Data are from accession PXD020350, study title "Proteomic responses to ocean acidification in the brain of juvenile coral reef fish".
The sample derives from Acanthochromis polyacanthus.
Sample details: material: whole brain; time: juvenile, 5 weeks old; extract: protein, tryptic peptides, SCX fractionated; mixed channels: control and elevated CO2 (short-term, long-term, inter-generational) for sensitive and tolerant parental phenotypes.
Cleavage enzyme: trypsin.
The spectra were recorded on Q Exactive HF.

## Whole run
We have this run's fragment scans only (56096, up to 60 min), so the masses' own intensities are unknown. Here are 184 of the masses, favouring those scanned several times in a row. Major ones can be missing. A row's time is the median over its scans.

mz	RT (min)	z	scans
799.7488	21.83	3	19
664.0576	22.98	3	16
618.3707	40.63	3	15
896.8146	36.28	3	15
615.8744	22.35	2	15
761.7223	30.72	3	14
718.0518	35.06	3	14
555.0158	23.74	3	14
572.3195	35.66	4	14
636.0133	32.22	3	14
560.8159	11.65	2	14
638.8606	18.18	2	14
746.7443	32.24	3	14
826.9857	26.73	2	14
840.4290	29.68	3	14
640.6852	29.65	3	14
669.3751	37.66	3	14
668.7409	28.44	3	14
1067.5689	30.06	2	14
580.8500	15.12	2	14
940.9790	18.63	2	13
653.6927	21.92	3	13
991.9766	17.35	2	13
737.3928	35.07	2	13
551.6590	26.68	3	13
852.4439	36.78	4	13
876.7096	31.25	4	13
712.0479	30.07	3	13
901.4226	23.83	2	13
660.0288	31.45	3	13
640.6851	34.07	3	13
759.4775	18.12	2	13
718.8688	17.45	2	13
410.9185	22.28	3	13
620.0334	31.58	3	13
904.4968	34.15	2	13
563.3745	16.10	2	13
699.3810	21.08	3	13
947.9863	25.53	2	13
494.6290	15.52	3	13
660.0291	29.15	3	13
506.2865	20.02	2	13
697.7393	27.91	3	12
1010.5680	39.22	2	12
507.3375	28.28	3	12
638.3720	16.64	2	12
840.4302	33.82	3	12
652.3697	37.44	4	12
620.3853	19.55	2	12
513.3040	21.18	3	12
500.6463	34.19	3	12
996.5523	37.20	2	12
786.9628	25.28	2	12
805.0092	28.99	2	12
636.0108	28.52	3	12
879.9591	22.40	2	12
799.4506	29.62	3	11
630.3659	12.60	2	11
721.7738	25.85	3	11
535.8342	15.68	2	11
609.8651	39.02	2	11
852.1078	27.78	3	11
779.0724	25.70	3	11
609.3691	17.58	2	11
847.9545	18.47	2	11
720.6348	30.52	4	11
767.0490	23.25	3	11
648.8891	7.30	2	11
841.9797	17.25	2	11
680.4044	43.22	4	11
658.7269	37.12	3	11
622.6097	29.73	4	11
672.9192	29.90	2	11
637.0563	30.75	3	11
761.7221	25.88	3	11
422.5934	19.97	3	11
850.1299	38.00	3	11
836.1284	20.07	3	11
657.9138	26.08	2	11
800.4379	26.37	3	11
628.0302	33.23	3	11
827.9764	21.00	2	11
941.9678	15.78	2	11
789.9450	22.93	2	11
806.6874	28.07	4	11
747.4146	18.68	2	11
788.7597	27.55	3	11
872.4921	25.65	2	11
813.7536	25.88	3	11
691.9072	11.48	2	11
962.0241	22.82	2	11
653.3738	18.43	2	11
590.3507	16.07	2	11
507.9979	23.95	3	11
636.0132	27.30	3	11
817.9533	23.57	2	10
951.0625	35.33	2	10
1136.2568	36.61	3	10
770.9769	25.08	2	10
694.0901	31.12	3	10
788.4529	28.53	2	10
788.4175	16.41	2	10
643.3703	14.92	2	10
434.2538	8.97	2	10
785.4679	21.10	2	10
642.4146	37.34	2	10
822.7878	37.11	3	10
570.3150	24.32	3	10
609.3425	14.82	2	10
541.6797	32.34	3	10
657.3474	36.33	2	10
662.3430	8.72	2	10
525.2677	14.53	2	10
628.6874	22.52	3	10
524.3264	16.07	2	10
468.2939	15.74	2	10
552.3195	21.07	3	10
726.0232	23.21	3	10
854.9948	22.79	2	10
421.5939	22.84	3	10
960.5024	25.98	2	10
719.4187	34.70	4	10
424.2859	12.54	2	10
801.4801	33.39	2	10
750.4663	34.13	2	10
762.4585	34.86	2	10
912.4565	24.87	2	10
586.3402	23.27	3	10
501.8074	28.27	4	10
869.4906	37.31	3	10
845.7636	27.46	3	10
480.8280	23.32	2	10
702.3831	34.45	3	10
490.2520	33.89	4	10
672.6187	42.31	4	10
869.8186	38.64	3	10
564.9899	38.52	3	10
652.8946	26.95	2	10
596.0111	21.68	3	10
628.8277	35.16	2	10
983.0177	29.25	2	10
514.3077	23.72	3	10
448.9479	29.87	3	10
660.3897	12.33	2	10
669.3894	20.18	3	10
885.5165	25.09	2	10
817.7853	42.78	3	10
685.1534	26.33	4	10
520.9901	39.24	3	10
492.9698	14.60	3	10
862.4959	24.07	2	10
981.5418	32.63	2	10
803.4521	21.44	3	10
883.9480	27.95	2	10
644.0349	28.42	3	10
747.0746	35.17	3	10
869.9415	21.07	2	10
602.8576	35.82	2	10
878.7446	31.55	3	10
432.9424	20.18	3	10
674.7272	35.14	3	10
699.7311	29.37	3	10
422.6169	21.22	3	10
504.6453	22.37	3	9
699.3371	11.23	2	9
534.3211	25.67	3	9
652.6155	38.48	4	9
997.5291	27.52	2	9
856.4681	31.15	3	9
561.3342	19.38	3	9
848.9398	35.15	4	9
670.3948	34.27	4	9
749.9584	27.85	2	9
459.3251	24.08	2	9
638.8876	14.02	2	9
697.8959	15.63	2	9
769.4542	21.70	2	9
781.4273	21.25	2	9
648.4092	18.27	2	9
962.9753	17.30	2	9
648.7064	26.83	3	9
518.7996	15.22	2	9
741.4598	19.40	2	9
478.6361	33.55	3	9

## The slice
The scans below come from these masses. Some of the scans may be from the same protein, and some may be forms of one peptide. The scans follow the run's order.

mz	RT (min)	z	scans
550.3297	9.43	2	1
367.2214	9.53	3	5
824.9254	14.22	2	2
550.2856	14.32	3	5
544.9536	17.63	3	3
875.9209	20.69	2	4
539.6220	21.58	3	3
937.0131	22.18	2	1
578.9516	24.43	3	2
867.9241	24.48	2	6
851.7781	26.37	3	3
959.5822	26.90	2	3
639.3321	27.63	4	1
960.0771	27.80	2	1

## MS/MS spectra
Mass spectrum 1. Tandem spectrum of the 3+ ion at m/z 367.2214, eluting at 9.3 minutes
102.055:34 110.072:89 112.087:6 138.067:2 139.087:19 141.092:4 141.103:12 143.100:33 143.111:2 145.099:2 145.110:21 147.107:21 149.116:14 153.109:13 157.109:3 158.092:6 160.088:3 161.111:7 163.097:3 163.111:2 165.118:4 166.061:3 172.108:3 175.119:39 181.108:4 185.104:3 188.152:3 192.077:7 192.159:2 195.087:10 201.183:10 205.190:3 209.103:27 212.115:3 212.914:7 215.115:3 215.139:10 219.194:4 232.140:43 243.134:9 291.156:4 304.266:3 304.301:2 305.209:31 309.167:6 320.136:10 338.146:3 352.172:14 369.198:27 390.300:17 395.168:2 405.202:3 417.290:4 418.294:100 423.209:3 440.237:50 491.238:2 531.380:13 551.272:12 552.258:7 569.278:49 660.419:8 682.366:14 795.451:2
Candidate: [iTRAQ8plex]-IIEAHGR, probability 99%
Ion assignments: b1 (418.29); imm(H) (110.07); y4 (440.24); y5 (569.28); y2 (232.14); y1 (175.12); imm(E) (102.06); y3 (369.20); int. AH (209.10); a1 (390.30); y6 (682.37); y3-NH3 (352.17); b2 (531.38); y5-H2O (551.27); int. IE-CO (215.14); int. HG (195.09); int. EAH-H2O (320.14); int. IE (243.13); b3 (660.42); y5-NH3 (552.26); imm(R-NH3) (112.09); y1-NH3 (158.09); int. AH-CO (181.11); int. EAH (338.15); y2-NH3 (215.12); y3 2+ (185.10); y4-NH3 (423.21); y1-H2O (157.11); int. EAHG (395.17)

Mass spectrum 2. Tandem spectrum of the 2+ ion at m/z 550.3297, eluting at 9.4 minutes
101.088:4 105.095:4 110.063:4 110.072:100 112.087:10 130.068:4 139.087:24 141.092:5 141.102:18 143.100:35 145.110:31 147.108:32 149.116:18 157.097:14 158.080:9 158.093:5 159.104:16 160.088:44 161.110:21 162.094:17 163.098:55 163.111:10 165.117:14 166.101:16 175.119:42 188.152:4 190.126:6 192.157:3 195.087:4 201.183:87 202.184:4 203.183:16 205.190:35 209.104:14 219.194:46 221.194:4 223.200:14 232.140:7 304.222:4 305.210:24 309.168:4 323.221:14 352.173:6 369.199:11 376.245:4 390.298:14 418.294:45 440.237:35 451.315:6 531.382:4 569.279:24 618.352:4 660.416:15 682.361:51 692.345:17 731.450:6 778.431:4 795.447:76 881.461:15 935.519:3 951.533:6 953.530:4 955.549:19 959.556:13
Same neutral mass as scan 1, in a different charge state and at about the same time. Shared peaks include scan 1's b2, b3, y1, y2, y3, y4, y5 and y6.
Candidate: [iTRAQ8plex]-IIEAHGR, probability 99%
Ion assignments: imm(H) (110.07); y6 (682.36); b1 (418.29); y1 (175.12); y4 (440.24); cleaved tag (305.21); y5 (569.28); b3 (660.42); a1 (390.30); y3 (369.20); imm(R-NH3) (112.09); y2 (232.14); b4 (731.45); y3-NH3 (352.17); y1-NH3 (158.09); b2 (531.38)

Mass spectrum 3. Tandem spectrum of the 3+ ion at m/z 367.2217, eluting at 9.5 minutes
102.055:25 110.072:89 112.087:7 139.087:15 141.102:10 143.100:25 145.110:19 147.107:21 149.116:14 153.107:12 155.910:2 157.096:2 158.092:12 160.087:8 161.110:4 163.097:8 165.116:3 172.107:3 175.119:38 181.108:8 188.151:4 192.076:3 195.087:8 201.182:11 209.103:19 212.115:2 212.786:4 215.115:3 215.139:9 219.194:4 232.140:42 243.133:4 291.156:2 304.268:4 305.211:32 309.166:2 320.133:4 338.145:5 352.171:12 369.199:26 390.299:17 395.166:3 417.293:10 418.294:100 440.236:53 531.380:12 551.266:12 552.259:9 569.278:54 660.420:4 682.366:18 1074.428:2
Same precursor as scan 1 and at about the same time. Shared peaks include scan 1's b2, b3, y1, y2, y3, y4, y5 and y6.
Candidate: [iTRAQ8plex]-IIEAHGR, probability 99%
Ion assignments: b1 (418.29); imm(H) (110.07); y5 (569.28); y4 (440.24); y2 (232.14); y1 (175.12); cleaved tag (305.21); y3 (369.20); imm(E) (102.06); int. AH (209.10); y6 (682.37); a1 (390.30); y1-NH3 (158.09); b2 (531.38); y3-NH3 (352.17); y5-H2O (551.27); int. IE-CO (215.14); int. HG (195.09); int. AH-CO (181.11); imm(R-NH3) (112.09); int. EAH (338.15); int. EAH-H2O (320.13); int. IE (243.13); b3 (660.42); y2-NH3 (215.12); int. EAHG (395.17)

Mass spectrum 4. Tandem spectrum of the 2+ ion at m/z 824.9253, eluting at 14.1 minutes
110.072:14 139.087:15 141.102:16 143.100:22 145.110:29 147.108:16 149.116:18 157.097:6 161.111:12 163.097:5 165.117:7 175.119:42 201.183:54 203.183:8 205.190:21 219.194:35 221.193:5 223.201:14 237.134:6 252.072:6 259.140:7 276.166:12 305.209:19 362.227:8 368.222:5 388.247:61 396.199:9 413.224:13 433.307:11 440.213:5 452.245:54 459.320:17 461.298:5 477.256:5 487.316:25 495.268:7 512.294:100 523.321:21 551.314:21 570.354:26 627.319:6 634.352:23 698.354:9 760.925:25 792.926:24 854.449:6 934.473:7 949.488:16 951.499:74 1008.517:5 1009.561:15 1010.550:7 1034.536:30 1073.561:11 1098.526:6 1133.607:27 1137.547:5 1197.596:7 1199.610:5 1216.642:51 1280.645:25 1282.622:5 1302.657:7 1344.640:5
Candidate: [iTRAQ8plex]-M[Oxidation]VM[Oxidation]PGGIDVHTR, probability 99%
Ion assignments: y4 (512.29); y9 (951.50); b1 (452.25); y1 (175.12); y10-CH4SO (1034.54); y11-CH4SO (1133.61); b2-CH4SO (487.32); precursor-CH4SO 2+ (792.93); b3-CH4SO (634.35); a2 (523.32); b2 (551.31); cleaved tag (305.21); imm(H) (110.07); y3 (413.22); y2 (276.17); b8-CH4SO (1073.56); b3 (698.35); y3-NH3 (396.20); y4-NH3 (495.27); y11 (1197.60); y2-NH3 (259.14); y9-NH3 (934.47); y5 (627.32); y8 (854.45); y10 (1098.53); b8 (1137.55); int. PGGID (440.21)

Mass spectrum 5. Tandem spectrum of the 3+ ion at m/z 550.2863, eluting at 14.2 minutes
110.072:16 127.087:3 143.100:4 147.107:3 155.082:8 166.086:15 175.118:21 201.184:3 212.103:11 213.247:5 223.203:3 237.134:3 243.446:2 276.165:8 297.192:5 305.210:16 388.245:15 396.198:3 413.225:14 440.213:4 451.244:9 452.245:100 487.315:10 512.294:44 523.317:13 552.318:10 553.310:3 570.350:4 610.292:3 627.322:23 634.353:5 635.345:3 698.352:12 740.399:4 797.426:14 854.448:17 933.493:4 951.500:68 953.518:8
The same neutral mass as scan 4, in a different charge state and at about the same time. Recurring here: that scan's b3, y1, y2, y3, y4, y5, y8 and y9.
Candidate: [iTRAQ8plex]-M[Oxidation]VM[Oxidation]PGGIDVHTR, probability 99%
Ion assignments: b1 (452.25); y9 (951.50); y4 (512.29); y5 (627.32); y1 (175.12); y8 (854.45); imm(H) (110.07); cleaved tag (305.21); y3 (413.23); y7 (797.43); a2 (523.32); b3 (698.35); int. PGG (212.10); b2-CH4SO (487.32); int. PG (155.08); y2 (276.17); b3-CH4SO (634.35); int. PGGID (440.21); y6 (740.40); y9-H2O (933.49); y5-NH3 (610.29); int. PG-CO (127.09); y3-NH3 (396.20); int. VH (237.13)

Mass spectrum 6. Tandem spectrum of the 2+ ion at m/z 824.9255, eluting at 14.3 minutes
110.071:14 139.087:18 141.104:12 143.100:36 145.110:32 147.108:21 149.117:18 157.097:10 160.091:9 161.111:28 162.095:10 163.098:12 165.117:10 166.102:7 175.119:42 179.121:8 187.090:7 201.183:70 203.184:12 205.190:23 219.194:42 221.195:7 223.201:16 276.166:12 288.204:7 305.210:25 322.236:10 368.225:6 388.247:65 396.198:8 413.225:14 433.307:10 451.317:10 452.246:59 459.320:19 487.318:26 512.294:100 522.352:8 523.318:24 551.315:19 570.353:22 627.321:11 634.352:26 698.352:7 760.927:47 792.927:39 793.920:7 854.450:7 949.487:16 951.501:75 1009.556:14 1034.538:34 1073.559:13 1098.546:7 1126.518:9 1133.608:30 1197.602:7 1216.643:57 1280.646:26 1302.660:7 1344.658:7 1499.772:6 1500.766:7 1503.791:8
Same precursor as scan 4 and at about the same time. Recurring here: scan 4's y2, y3, y4, y5, y8, y9, y10 and y11.
Candidate: [iTRAQ8plex]-M[Oxidation]VM[Oxidation]PGGIDVHTR, probability 99%
Ion assignments: y4 (512.29); y9 (951.50); b1 (452.25); y1 (175.12); precursor-CH4SO 2+ (792.93); y10-CH4SO (1034.54); y11-CH4SO (1133.61); b3-CH4SO (634.35); b2-CH4SO (487.32); cleaved tag (305.21); a2 (523.32); b2 (551.32); imm(H) (110.07); y3 (413.23); b8-CH4SO (1073.56); y2 (276.17); y5 (627.32); y3-NH3 (396.20); b3 (698.35); y10 (1098.55); y11 (1197.60); y8 (854.45)

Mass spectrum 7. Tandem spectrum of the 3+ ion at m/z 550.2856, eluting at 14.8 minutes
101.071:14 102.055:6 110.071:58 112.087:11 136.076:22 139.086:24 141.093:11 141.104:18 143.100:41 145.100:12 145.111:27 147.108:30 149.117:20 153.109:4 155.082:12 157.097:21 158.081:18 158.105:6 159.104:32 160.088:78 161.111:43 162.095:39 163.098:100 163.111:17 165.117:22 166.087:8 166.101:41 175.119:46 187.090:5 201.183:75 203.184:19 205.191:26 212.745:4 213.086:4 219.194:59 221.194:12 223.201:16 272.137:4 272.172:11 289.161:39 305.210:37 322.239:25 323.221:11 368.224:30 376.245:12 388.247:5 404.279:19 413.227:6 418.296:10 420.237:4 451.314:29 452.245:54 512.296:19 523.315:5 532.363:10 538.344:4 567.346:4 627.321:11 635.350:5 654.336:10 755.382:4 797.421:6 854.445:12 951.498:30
Same neutral mass as scan 4, at another charge. Shared peaks include scan 4's b1, y1, y3, y4, y5, y8 and y9.
Candidate: [iTRAQ8plex]-M[Oxidation]VM[Oxidation]PGGIDVHTR, probability 99%
Ion assignments: imm(H) (110.07); b1 (452.25); y1 (175.12); cleaved tag (305.21); y9 (951.50); y4 (512.30); y8 (854.45); imm(R-NH3) (112.09); y5 (627.32); y7 (797.42); y3 (413.23); a2 (523.32)

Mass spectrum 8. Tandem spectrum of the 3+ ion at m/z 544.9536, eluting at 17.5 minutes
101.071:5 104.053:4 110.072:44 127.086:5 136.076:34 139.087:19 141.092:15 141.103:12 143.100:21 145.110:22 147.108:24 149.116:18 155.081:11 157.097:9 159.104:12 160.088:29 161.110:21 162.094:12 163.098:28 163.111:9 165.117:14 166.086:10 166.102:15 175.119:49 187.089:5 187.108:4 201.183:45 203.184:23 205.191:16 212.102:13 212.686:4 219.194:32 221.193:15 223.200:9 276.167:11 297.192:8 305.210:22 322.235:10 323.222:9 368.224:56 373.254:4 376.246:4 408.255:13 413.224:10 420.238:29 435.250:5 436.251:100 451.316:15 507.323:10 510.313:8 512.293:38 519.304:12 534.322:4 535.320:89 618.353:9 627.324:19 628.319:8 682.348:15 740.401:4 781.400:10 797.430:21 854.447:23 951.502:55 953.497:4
Against scan 7, the neutral mass is about 16.00 Da lighter. Recurring here: scan 7's y1, y3, y4, y5, y7, y8 and y9. Shifted by that mass: scan 7's b1 to 436.25.
Candidate: [iTRAQ8plex]-MVM[Oxidation]PGGIDVHTR, probability 99%
Ion assignments: b1 (436.25); b2 (535.32); y9 (951.50); y1 (175.12); imm(H) (110.07); y4 (512.29); y8 (854.45); cleaved tag (305.21); y7 (797.43); y5 (627.32); b3 (682.35); int. PGG (212.10); a1 (408.26); int. PG (155.08); y2 (276.17); a2 (507.32); y3 (413.22); int. PG-CO (127.09); imm(M) (104.05); y6 (740.40)

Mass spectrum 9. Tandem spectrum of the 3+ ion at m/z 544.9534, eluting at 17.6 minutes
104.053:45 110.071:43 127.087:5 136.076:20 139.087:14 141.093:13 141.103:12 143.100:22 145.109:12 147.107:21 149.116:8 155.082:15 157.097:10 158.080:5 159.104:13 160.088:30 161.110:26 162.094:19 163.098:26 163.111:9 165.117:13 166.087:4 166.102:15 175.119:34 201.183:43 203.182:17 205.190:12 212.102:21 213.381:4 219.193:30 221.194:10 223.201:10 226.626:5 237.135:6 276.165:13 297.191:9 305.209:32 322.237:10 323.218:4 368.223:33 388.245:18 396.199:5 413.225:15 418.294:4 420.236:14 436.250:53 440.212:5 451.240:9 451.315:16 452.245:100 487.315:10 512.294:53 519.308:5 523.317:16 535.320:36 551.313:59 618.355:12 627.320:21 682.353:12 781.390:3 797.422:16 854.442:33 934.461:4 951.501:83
Same precursor as scan 8 and at about the same time. A modification may sit on another residue here, which would move the fragments between the two sites. Recurring here: scan 8's y1, y2, y3, y4, y5, y7, y8 and y9.
Candidate: [iTRAQ8plex]-M[Oxidation]VMPGGIDVHTR, probability 75% or [iTRAQ8plex]-MVM[Oxidation]PGGIDVHTR, probability 20%
These differ only in where the modification sits.
Ion assignments for the first candidate: b1 (452.25); y9 (951.50); b2 (551.31); y4 (512.29); imm(M) (104.05); imm(H) (110.07); y1 (175.12); y8 (854.44); cleaved tag (305.21); y5 (627.32); int. PGG (212.10); y7 (797.42); a2 (523.32); int. PG (155.08); y3 (413.23); y2 (276.17); b3-CH4SO (618.36); b3 (682.35); b2-CH4SO (487.32); int. VH (237.14); int. PG-CO (127.09); y3-NH3 (396.20); int. PGGID (440.21); y9-NH3 (934.46)

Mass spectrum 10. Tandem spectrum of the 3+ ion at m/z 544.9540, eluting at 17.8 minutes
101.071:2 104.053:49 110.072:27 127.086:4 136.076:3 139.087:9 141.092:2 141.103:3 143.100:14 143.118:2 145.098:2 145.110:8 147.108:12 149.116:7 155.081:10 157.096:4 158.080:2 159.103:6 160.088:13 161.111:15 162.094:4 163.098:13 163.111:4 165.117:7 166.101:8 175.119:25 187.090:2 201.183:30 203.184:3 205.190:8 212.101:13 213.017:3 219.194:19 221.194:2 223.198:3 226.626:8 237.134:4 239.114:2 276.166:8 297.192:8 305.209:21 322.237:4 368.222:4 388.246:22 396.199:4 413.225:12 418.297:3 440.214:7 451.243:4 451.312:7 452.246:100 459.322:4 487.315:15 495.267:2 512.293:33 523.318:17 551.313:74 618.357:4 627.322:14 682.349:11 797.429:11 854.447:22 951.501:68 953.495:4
Same precursor as scan 8 and at about the same time. A modification may sit on another residue here, which would move the fragments between the two sites. The peaks in common include that scan's y1, y2, y3, y4, y5, y7, y8 and y9.
Candidate: [iTRAQ8plex]-M[Oxidation]VMPGGIDVHTR, probability 99%
Ion assignments: b1 (452.25); b2 (551.31); y9 (951.50); imm(M) (104.05); y4 (512.29); imm(H) (110.07); y1 (175.12); y8 (854.45); a2 (523.32); b2-CH4SO (487.32); y5 (627.32); int. PGG (212.10); y3 (413.23); b3 (682.35); y7 (797.43); int. PG (155.08); y2 (276.17); int. PGGID (440.21); y3-NH3 (396.20); b3-CH4SO (618.36); int. PG-CO (127.09); int. VH (237.13); y4-NH3 (495.27); int. HT (239.11)

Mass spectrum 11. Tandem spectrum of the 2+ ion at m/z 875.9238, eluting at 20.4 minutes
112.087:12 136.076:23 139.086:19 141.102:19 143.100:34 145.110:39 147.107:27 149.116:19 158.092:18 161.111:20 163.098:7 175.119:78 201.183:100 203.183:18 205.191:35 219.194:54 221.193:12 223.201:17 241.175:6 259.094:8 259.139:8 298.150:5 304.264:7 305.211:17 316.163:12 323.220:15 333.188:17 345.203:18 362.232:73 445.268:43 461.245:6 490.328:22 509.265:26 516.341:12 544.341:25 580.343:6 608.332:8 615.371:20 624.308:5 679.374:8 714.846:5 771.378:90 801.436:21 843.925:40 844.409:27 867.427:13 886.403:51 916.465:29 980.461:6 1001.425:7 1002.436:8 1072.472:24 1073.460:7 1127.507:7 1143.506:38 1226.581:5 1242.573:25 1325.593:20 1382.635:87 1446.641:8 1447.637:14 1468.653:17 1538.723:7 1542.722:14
Candidate: [iTRAQ8plex]-GM[Oxidation]VAADDFYQGTR, probability 99%
Ion assignments: y6 (771.38); y1 (175.12); b1 (362.23); y7 (886.40); b2-CH4SO (445.27); precursor-CH4SO 2+ (843.93); y10 (1143.51); b7-CH4SO (916.47); b2 (509.27); b3-CH4SO (544.34); y11 (1242.57); y9 (1072.47); imm(Y) (136.08); b6-CH4SO (801.44); b4-CH4SO (615.37); y1-NH3 (158.09); y3 (333.19); cleaved tag (305.21); y3-NH3 (316.16); imm(R-NH3) (112.09); b4 (679.37); y8 isotope (1002.44); b3 (608.33); y2-NH3 (259.14); y8 (1001.43); y4 (461.25); a3 (580.34); b7 (980.46); y5 (624.31)

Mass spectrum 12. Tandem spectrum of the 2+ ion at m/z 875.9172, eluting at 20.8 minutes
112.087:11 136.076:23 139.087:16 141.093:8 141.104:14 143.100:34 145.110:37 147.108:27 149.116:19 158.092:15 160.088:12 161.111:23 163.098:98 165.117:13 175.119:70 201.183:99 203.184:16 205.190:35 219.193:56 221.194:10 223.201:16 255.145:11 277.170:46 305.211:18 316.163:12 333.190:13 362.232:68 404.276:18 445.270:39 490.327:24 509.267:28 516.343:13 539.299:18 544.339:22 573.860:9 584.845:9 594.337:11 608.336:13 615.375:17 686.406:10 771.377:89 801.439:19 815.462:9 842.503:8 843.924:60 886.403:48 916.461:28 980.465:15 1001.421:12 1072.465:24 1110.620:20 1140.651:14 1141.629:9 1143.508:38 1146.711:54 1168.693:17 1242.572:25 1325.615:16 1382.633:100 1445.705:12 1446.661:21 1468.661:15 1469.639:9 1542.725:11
Same precursor as scan 11 and at about the same time. The peaks in common include scan 11's y1, y3, y6, y7, y8, y9, y10 and y11.
Candidate: [iTRAQ8plex]-GM[Oxidation]VAADDFYQGTR, probability 99%
Ion assignments: y6 (771.38); y1 (175.12); b1 (362.23); precursor-CH4SO 2+ (843.92); y7 (886.40); b2-CH4SO (445.27); y10 (1143.51); b7-CH4SO (916.46); b2 (509.27); y11 (1242.57); y9 (1072.47); imm(Y) (136.08); b3-CH4SO (544.34); b6-CH4SO (801.44); cleaved tag (305.21); b4-CH4SO (615.38); y12-CH4SO (1325.62); b7 (980.47); y1-NH3 (158.09); b3 (608.34); y3 (333.19); y3-NH3 (316.16); y8 (1001.42); imm(R-NH3) (112.09)

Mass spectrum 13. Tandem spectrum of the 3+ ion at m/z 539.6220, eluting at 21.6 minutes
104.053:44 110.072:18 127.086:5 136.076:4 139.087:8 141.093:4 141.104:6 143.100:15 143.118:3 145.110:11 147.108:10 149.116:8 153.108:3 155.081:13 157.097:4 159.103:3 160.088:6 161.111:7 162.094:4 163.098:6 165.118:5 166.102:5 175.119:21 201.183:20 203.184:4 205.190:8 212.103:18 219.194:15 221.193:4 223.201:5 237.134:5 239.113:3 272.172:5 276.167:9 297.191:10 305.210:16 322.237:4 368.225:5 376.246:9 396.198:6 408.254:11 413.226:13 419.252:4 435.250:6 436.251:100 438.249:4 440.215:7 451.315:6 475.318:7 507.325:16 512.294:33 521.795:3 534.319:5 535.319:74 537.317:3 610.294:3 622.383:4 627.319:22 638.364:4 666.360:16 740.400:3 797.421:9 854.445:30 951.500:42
Compared with scan 8, this peptide measures about 15.99 Da lighter. The peaks in common include scan 8's y2, y3, y4, y5, y6, y7, y8 and y9. Moved by the same mass: scan 8's b3 to 666.36.
Candidate: [iTRAQ8plex]-MVMPGGIDVHTR, probability 99%
Ion assignments: b1 (436.25); b2 (535.32); imm(M) (104.05); y9 (951.50); y4 (512.29); y8 (854.45); y5 (627.32); y1 (175.12); imm(H) (110.07); int. PGG (212.10); a2 (507.33); b3 (666.36); cleaved tag (305.21); int. PG (155.08); y3 (413.23); a1 (408.25); y7 (797.42); y2 (276.17); int. PGGID (440.22); y3-NH3 (396.20); int. PG-CO (127.09); int. VH (237.13); a3 (638.36); y5-NH3 (610.29); int. HT (239.11); y6 (740.40)

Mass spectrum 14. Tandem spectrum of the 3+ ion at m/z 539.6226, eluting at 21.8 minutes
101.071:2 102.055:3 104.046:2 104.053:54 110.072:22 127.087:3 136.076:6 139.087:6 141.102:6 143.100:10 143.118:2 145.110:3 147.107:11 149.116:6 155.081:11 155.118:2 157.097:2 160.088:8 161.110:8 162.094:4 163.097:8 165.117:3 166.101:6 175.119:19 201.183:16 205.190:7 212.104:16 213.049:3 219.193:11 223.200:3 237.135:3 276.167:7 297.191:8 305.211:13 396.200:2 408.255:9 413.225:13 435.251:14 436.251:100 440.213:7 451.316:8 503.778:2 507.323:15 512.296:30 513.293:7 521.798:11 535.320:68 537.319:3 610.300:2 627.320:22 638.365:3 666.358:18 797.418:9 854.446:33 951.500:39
The same precursor as scan 13 and at about the same time. Recurring here: scan 13's y1, y2, y3, y4, y5, y7, y8 and y9.
Candidate: [iTRAQ8plex]-MVMPGGIDVHTR, probability 99%
Ion assignments: b1 (436.25); b2 (535.32); imm(M) (104.05); y9 (951.50); y8 (854.45); y4 (512.30); y5 (627.32); imm(H) (110.07); y1 (175.12); b3 (666.36); int. PGG (212.10); a2 (507.32); cleaved tag (305.21); y3 (413.23); int. PG (155.08); a1 (408.26); y7 (797.42); y2 (276.17); int. PGGID (440.21); int. VH (237.14); int. PG-CO (127.09); a3 (638.37); y5-NH3 (610.30); y3-NH3 (396.20)

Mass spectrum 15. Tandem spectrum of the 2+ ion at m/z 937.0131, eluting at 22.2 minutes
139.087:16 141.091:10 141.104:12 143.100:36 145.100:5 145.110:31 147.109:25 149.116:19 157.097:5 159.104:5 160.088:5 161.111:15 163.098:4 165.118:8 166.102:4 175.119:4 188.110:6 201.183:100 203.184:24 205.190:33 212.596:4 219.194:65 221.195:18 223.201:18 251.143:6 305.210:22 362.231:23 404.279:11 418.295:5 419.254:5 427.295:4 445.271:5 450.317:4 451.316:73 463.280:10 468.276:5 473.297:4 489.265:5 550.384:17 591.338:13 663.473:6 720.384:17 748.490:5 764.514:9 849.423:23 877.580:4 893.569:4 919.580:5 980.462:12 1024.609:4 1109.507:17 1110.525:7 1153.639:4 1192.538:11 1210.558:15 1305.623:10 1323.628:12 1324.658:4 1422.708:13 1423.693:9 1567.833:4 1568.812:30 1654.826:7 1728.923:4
Candidate: [iTRAQ8plex]-GTQEEMETLVK[iTRAQ8plex], probability 99%
Ion assignments: y1 (451.32); b1 (362.23); b5 (849.42); cleaved tag (305.21); b7 (1109.51); b4 (720.38); y2 (550.38); b8 (1210.56); b3 (591.34); b10 (1422.71); b6 (980.46); b9 (1323.63); b8-H2O (1192.54); b2 (463.28); b9-H2O (1305.62); y4 (764.51); y3 (663.47); b2-H2O (445.27); y6 (1024.61); y5 (893.57); y7 (1153.64)

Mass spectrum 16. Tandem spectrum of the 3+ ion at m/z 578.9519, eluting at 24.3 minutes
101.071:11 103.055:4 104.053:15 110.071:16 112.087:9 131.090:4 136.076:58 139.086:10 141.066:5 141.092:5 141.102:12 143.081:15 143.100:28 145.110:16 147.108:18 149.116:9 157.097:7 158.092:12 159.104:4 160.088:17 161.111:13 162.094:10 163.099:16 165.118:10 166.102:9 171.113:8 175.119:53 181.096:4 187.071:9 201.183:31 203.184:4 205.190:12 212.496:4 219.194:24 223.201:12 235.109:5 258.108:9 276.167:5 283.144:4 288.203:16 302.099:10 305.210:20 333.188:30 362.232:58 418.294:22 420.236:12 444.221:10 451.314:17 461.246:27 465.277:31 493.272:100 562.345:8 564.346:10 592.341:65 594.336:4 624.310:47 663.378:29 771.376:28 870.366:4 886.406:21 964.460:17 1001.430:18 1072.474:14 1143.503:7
Against scan 12, the neutral mass is about 15.99 Da lighter. Shared peaks include that scan's b1, y1, y3, y6, y7, y8, y9 and y10. Moved by the same mass: that scan's b2 to 493.27, b3 to 592.34, b7 to 964.46.
Candidate: [iTRAQ8plex]-GMVAADDFYQGTR, probability 99%
Ion assignments: b2 (493.27); b3 (592.34); b1 (362.23); imm(Y) (136.08); y1 (175.12); y5 (624.31); a2 (465.28); y3 (333.19); b4 (663.38); y6 (771.38); y4 (461.25); y7 (886.41); cleaved tag (305.21); y8 (1001.43); b7 (964.46); int. AA (143.08); imm(M) (104.05); y9 (1072.47); y1-NH3 (158.09); imm(Q) (101.07); y4-NH3 (444.22); int. ADD (302.10); a3 (564.35); int. AD (187.07); int. AAD (258.11); imm(R-NH3) (112.09); int. VA (171.11); y10 (1143.50); y2 (276.17)

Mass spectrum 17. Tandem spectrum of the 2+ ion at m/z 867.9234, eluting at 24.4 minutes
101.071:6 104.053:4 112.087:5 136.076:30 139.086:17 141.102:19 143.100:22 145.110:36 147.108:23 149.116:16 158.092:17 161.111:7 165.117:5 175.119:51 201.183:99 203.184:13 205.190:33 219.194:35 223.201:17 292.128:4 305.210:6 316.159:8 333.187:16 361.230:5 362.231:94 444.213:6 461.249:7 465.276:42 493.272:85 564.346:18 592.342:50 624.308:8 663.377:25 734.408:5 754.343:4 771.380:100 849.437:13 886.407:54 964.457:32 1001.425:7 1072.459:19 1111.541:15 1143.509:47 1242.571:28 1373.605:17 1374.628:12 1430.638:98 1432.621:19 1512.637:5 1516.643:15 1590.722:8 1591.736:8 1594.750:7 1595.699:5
Same neutral mass as scan 16, in a different charge state and at about the same time. Shared peaks include that scan's y3, y4, y5, y6, y7, y8, y9 and y10.
Candidate: [iTRAQ8plex]-GMVAADDFYQGTR, probability 99%
Ion assignments: y6 (771.38); b1 (362.23); b2 (493.27); y7 (886.41); y1 (175.12); b3 (592.34); y10 (1143.51); a2 (465.28); b7 (964.46); imm(Y) (136.08); y11 (1242.57); b4 (663.38); y9 (1072.46); a3 (564.35); y1-NH3 (158.09); y12 (1373.61); y3 (333.19); b8 (1111.54); b6 (849.44); y5 (624.31); y3-NH3 (316.16); y4 (461.25); y8 (1001.43); cleaved tag (305.21); y4-NH3 (444.21); imm(Q) (101.07); imm(R-NH3) (112.09); b5 (734.41); int. YQ (292.13); y6-NH3 (754.34); imm(M) (104.05)

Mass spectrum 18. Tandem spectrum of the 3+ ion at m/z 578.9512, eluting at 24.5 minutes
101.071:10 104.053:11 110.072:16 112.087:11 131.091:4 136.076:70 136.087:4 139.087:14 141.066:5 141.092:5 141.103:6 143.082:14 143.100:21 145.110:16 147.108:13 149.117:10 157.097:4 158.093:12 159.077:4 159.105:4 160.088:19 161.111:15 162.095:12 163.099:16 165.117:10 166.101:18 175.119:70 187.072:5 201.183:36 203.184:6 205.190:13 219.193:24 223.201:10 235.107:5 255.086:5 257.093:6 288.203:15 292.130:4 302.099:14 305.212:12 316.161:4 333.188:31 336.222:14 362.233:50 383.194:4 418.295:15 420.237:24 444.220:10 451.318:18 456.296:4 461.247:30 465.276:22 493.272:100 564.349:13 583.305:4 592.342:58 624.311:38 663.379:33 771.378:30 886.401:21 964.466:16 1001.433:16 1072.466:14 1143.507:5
Same neutral mass as scan 17, at another charge and at about the same time. Recurring here: that scan's y3, y4, y5, y6, y7, y8, y9 and y10.
Candidate: [iTRAQ8plex]-GMVAADDFYQGTR, probability 99%
Ion assignments: b2 (493.27); imm(Y) (136.08); y1 (175.12); b3 (592.34); b1 (362.23); y5 (624.31); b4 (663.38); y3 (333.19); y6 (771.38); y4 (461.25); a2 (465.28); y7 (886.40); y8 (1001.43); b7 (964.47); int. AA (143.08); y9 (1072.47); int. ADD (302.10); a3 (564.35); y1-NH3 (158.09); cleaved tag (305.21); imm(M) (104.05); imm(R-NH3) (112.09); imm(Q) (101.07); y4-NH3 (444.22); int. AD (187.07); y10 (1143.51); int. GT-H2O (141.07); int. YQ (292.13); int. GT (159.08); y3-NH3 (316.16)

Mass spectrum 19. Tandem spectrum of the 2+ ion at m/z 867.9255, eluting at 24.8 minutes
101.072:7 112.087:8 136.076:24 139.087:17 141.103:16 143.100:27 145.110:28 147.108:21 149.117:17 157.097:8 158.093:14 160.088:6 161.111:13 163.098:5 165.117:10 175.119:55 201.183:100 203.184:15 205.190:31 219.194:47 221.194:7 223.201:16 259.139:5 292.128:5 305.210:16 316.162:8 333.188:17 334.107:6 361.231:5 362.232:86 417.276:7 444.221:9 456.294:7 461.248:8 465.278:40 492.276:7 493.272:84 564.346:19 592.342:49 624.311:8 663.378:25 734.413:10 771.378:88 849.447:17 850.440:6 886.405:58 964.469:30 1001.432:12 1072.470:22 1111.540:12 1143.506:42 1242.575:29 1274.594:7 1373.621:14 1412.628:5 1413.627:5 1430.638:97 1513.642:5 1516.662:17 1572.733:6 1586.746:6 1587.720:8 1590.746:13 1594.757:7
Same neutral mass as scan 16, in a different charge state and at about the same time. Recurring here: that scan's y3, y4, y5, y6, y7, y8, y9 and y10.
Candidate: [iTRAQ8plex]-GMVAADDFYQGTR, probability 99%
Ion assignments: y6 (771.38); b1 (362.23); b2 (493.27); y7 (886.41); y1 (175.12); b3 (592.34); y10 (1143.51); a2 (465.28); b7 (964.47); y11 (1242.58); b4 (663.38); imm(Y) (136.08); y9 (1072.47); a3 (564.35); b6 (849.45); y3 (333.19); cleaved tag (305.21); y1-NH3 (158.09); y12 (1373.62); b8 (1111.54); y8 (1001.43); b5 (734.41); y4-NH3 (444.22); y4 (461.25); imm(R-NH3) (112.09); y3-NH3 (316.16); y5 (624.31); imm(Q) (101.07); b9 (1274.59); int. YQ (292.13); y2-NH3 (259.14)

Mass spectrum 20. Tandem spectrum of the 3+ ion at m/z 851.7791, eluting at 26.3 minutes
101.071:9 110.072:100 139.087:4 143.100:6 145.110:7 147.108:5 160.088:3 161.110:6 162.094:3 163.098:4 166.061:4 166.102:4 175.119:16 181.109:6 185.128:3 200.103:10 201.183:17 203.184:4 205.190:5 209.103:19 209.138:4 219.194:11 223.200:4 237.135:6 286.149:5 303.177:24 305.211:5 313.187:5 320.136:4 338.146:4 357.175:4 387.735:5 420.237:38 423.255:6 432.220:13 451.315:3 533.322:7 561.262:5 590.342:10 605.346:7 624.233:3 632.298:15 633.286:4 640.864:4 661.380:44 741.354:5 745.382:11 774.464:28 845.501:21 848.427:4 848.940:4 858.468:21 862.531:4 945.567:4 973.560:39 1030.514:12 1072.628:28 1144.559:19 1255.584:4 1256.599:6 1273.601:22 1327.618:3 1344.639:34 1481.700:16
Candidate: [iTRAQ8plex]-DLGAIAQVHAENGDIIAEEQR, probability 99%
Ion assignments: imm(H) (110.07); b4 (661.38); b7 (973.56); b1 (420.24); y12 (1344.64); b8 (1072.63); b5 (774.46); y2 (303.18); y11 (1273.60); b6 (845.50); y7 (858.47); y10 (1144.56); int. HA (209.10); y1 (175.12); y13 (1481.70); y5 (632.30); y3 (432.22); y9 (1030.51); y6 (745.38); b3 (590.34); int. AQ (200.10); imm(Q) (101.07); b2 (533.32); b9 2+ (605.35); int. VH (237.14); int. HA-CO (181.11); int. IAQ (313.19); cleaved tag (305.21); y2-NH3 (286.15); y13 2+ (741.35); y4 (561.26); a7 (945.57); b14 2+ (848.43); b10 2+ (640.86); int. VH-CO (209.14); int. HAE-H2O (320.14); int. HAE (338.15); y11-H2O (1255.58); y12-NH3 (1327.62); int. AI (185.13)

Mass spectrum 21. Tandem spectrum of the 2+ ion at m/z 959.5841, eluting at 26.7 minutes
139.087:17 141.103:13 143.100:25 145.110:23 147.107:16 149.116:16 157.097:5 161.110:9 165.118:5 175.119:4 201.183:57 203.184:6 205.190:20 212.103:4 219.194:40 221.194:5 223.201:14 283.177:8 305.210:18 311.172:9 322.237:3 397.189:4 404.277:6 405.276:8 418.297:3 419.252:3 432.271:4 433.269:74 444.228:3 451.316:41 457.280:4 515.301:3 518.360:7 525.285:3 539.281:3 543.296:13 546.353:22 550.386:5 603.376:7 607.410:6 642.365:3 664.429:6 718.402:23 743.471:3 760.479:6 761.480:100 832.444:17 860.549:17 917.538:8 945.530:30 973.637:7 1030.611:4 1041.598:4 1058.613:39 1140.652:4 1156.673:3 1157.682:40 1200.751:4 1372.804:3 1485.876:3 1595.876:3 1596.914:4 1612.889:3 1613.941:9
Candidate: [iTRAQ8plex]-QIGDNLIVPGGVK[iTRAQ8plex], probability 99%
Ion assignments: y5 (761.48); b1 (433.27); y1 (451.32); b8 (1157.68); b7 (1058.61); b6 (945.53); b4 (718.40); b2 (546.35); cleaved tag (305.21); y6 (860.55); b5 (832.44); int. VPGG (311.17); a6 (917.54); a1 (405.28); a2 (518.36); b3 (603.38); y7 (973.64); y3 (607.41); y4 (664.43); int. GV (157.10); y2 (550.39); b8-NH3 (1140.65); int. PGG (212.10); y9 (1200.75); a7 (1030.61); y11 (1372.80)

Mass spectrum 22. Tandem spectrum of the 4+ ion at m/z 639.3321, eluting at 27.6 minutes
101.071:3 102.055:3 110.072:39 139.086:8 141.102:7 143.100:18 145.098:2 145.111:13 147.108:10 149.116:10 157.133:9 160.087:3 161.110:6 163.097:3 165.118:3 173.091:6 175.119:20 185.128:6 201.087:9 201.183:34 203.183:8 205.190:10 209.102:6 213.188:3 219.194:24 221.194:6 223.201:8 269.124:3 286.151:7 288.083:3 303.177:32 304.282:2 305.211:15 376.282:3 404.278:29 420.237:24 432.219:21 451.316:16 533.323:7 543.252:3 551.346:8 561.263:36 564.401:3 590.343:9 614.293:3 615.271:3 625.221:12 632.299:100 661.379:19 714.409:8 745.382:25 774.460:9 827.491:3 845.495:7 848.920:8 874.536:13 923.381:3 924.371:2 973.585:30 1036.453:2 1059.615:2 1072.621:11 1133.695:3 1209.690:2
Relative to scan 20, this peptide measures about 0.98 Da heavier. Recurring here: that scan's b6, b8, y1, y2, y3, y4, y5 and y6. Shifted by that mass, divided by the ion's charge: scan 20's b14 2+ to 848.92.
Candidate: [iTRAQ8plex]-DLGAIAQVHAEN[Deamidated]GDIIAEEQR, probability 90%
Ion assignments: y5 (632.30); imm(H) (110.07); y4 (561.26); y2 (303.18); y6 (745.38); b1 (420.24); y3 (432.22); y1 (175.12); b4 (661.38); cleaved tag (305.21); b8 (1072.62); b3 (590.34); int. AI-CO (157.13); b5 (774.46); int. AE (201.09); b14 2+ (848.92); y2-NH3 (286.15); b2 (533.32); b6 (845.50); int. AI (185.13); int. AE-CO (173.09); int. HA (209.10); y4-H2O (543.25); imm(Q) (101.07); b6-H2O (827.49); imm(E) (102.06); y5-H2O (614.29); y5-NH3 (615.27); int. N[Deamidated]GD (288.08); b9 (1209.69)

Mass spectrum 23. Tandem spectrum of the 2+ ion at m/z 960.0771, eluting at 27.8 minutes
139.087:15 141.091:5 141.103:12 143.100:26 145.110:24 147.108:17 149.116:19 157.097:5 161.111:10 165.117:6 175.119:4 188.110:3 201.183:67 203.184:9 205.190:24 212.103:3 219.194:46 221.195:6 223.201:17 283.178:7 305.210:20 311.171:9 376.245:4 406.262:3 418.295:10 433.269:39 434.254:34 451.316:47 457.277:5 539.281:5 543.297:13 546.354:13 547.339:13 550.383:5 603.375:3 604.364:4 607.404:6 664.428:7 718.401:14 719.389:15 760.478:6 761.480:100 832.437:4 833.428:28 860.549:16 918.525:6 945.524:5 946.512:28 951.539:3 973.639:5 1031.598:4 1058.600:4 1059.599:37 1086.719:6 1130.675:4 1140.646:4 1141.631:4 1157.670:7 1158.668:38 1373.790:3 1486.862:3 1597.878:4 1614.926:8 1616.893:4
Against scan 21, the neutral mass is about 0.99 Da heavier. Recurring here: scan 21's b4, y1, y2, y3, y4, y5, y6 and y7. Shifted by that mass: scan 21's b5 to 833.43, b6 to 946.51, b7 to 1059.60, b8 to 1158.67, y11 to 1373.79.
Candidate: [iTRAQ8plex]-QIGDN[Deamidated]LIVPGGVK[iTRAQ8plex], probability 95%
Ion assignments: y5 (761.48); y1 (451.32); b1 (433.27); b8 (1158.67); b7 (1059.60); b5 (833.43); b6 (946.51); cleaved tag (305.21); y6 (860.55); b4 (718.40); b2 (546.35); int. VPGG (311.17); y4 (664.43); y8 (1086.72); y3 (607.40); y7 (973.64); int. GV (157.10); y2 (550.38); b8-H2O (1140.65); a8 (1130.68); a7 (1031.60); b8-NH3 (1141.63); int. PGG (212.10); y12 (1486.86); y11 (1373.79); b3 (603.38)

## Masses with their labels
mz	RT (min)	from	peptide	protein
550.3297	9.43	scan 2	[iTRAQ8plex]-IIEAHGR	Dihydropyrimidinase-related protein 2 (A0A3Q1EW07)
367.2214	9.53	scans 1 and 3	[iTRAQ8plex]-IIEAHGR	Dihydropyrimidinase-related protein 2 (A0A3Q1EW07)
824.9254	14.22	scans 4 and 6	[iTRAQ8plex]-M[Oxidation]VM[Oxidation]PGGIDVHTR	Dihydropyrimidinase-related protein 2 (A0A3Q1EW07)
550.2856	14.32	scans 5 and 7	[iTRAQ8plex]-M[Oxidation]VM[Oxidation]PGGIDVHTR	Dihydropyrimidinase-related protein 2 (A0A3Q1EW07)
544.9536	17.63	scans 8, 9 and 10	[iTRAQ8plex]-M[Oxidation]VMPGGIDVHTR	Dihydropyrimidinase-related protein 2 (A0A3Q1EW07)
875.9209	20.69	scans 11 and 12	[iTRAQ8plex]-GM[Oxidation]VAADDFYQGTR	Dihydropyrimidinase-related protein 2 (A0A3Q1EW07)
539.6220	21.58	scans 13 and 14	[iTRAQ8plex]-MVMPGGIDVHTR	Dihydropyrimidinase-related protein 2 (A0A3Q1EW07)
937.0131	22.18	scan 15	[iTRAQ8plex]-GTQEEMETLVK[iTRAQ8plex]	Dihydropyrimidinase-related protein 2 (A0A3Q1EW07)
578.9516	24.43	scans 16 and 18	[iTRAQ8plex]-GMVAADDFYQGTR	Dihydropyrimidinase-related protein 2 (A0A3Q1EW07)
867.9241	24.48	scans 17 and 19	[iTRAQ8plex]-GMVAADDFYQGTR	Dihydropyrimidinase-related protein 2 (A0A3Q1EW07)
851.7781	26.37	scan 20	[iTRAQ8plex]-DLGAIAQVHAENGDIIAEEQR	Dihydropyrimidinase-related protein 2 (A0A3Q1EW07)
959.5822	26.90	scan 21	[iTRAQ8plex]-QIGDNLIVPGGVK[iTRAQ8plex]	Dihydropyrimidinase-related protein 2 (A0A3Q1EW07)
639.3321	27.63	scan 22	[iTRAQ8plex]-DLGAIAQVHAEN[Deamidated]GDIIAEEQR	Dihydropyrimidinase-related protein 2 (A0A3Q1EW07)
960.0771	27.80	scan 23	[iTRAQ8plex]-QIGDN[Deamidated]LIVPGGVK[iTRAQ8plex]	Dihydropyrimidinase-related protein 2 (A0A3Q1EW07)

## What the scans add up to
- Scans 1, 2, 3, 4, 5, 6, 7, 8, 9, 10, 11, 12, 13, 14, 15, 16, 17, 18, 19, 20, 21, 22 and 23: 6 peptides of Dihydropyrimidinase-related protein 2 (A0A3Q1EW07). These scans cover residues 45-76, 83-95, 148-158 and 191-211 of its 579 residues.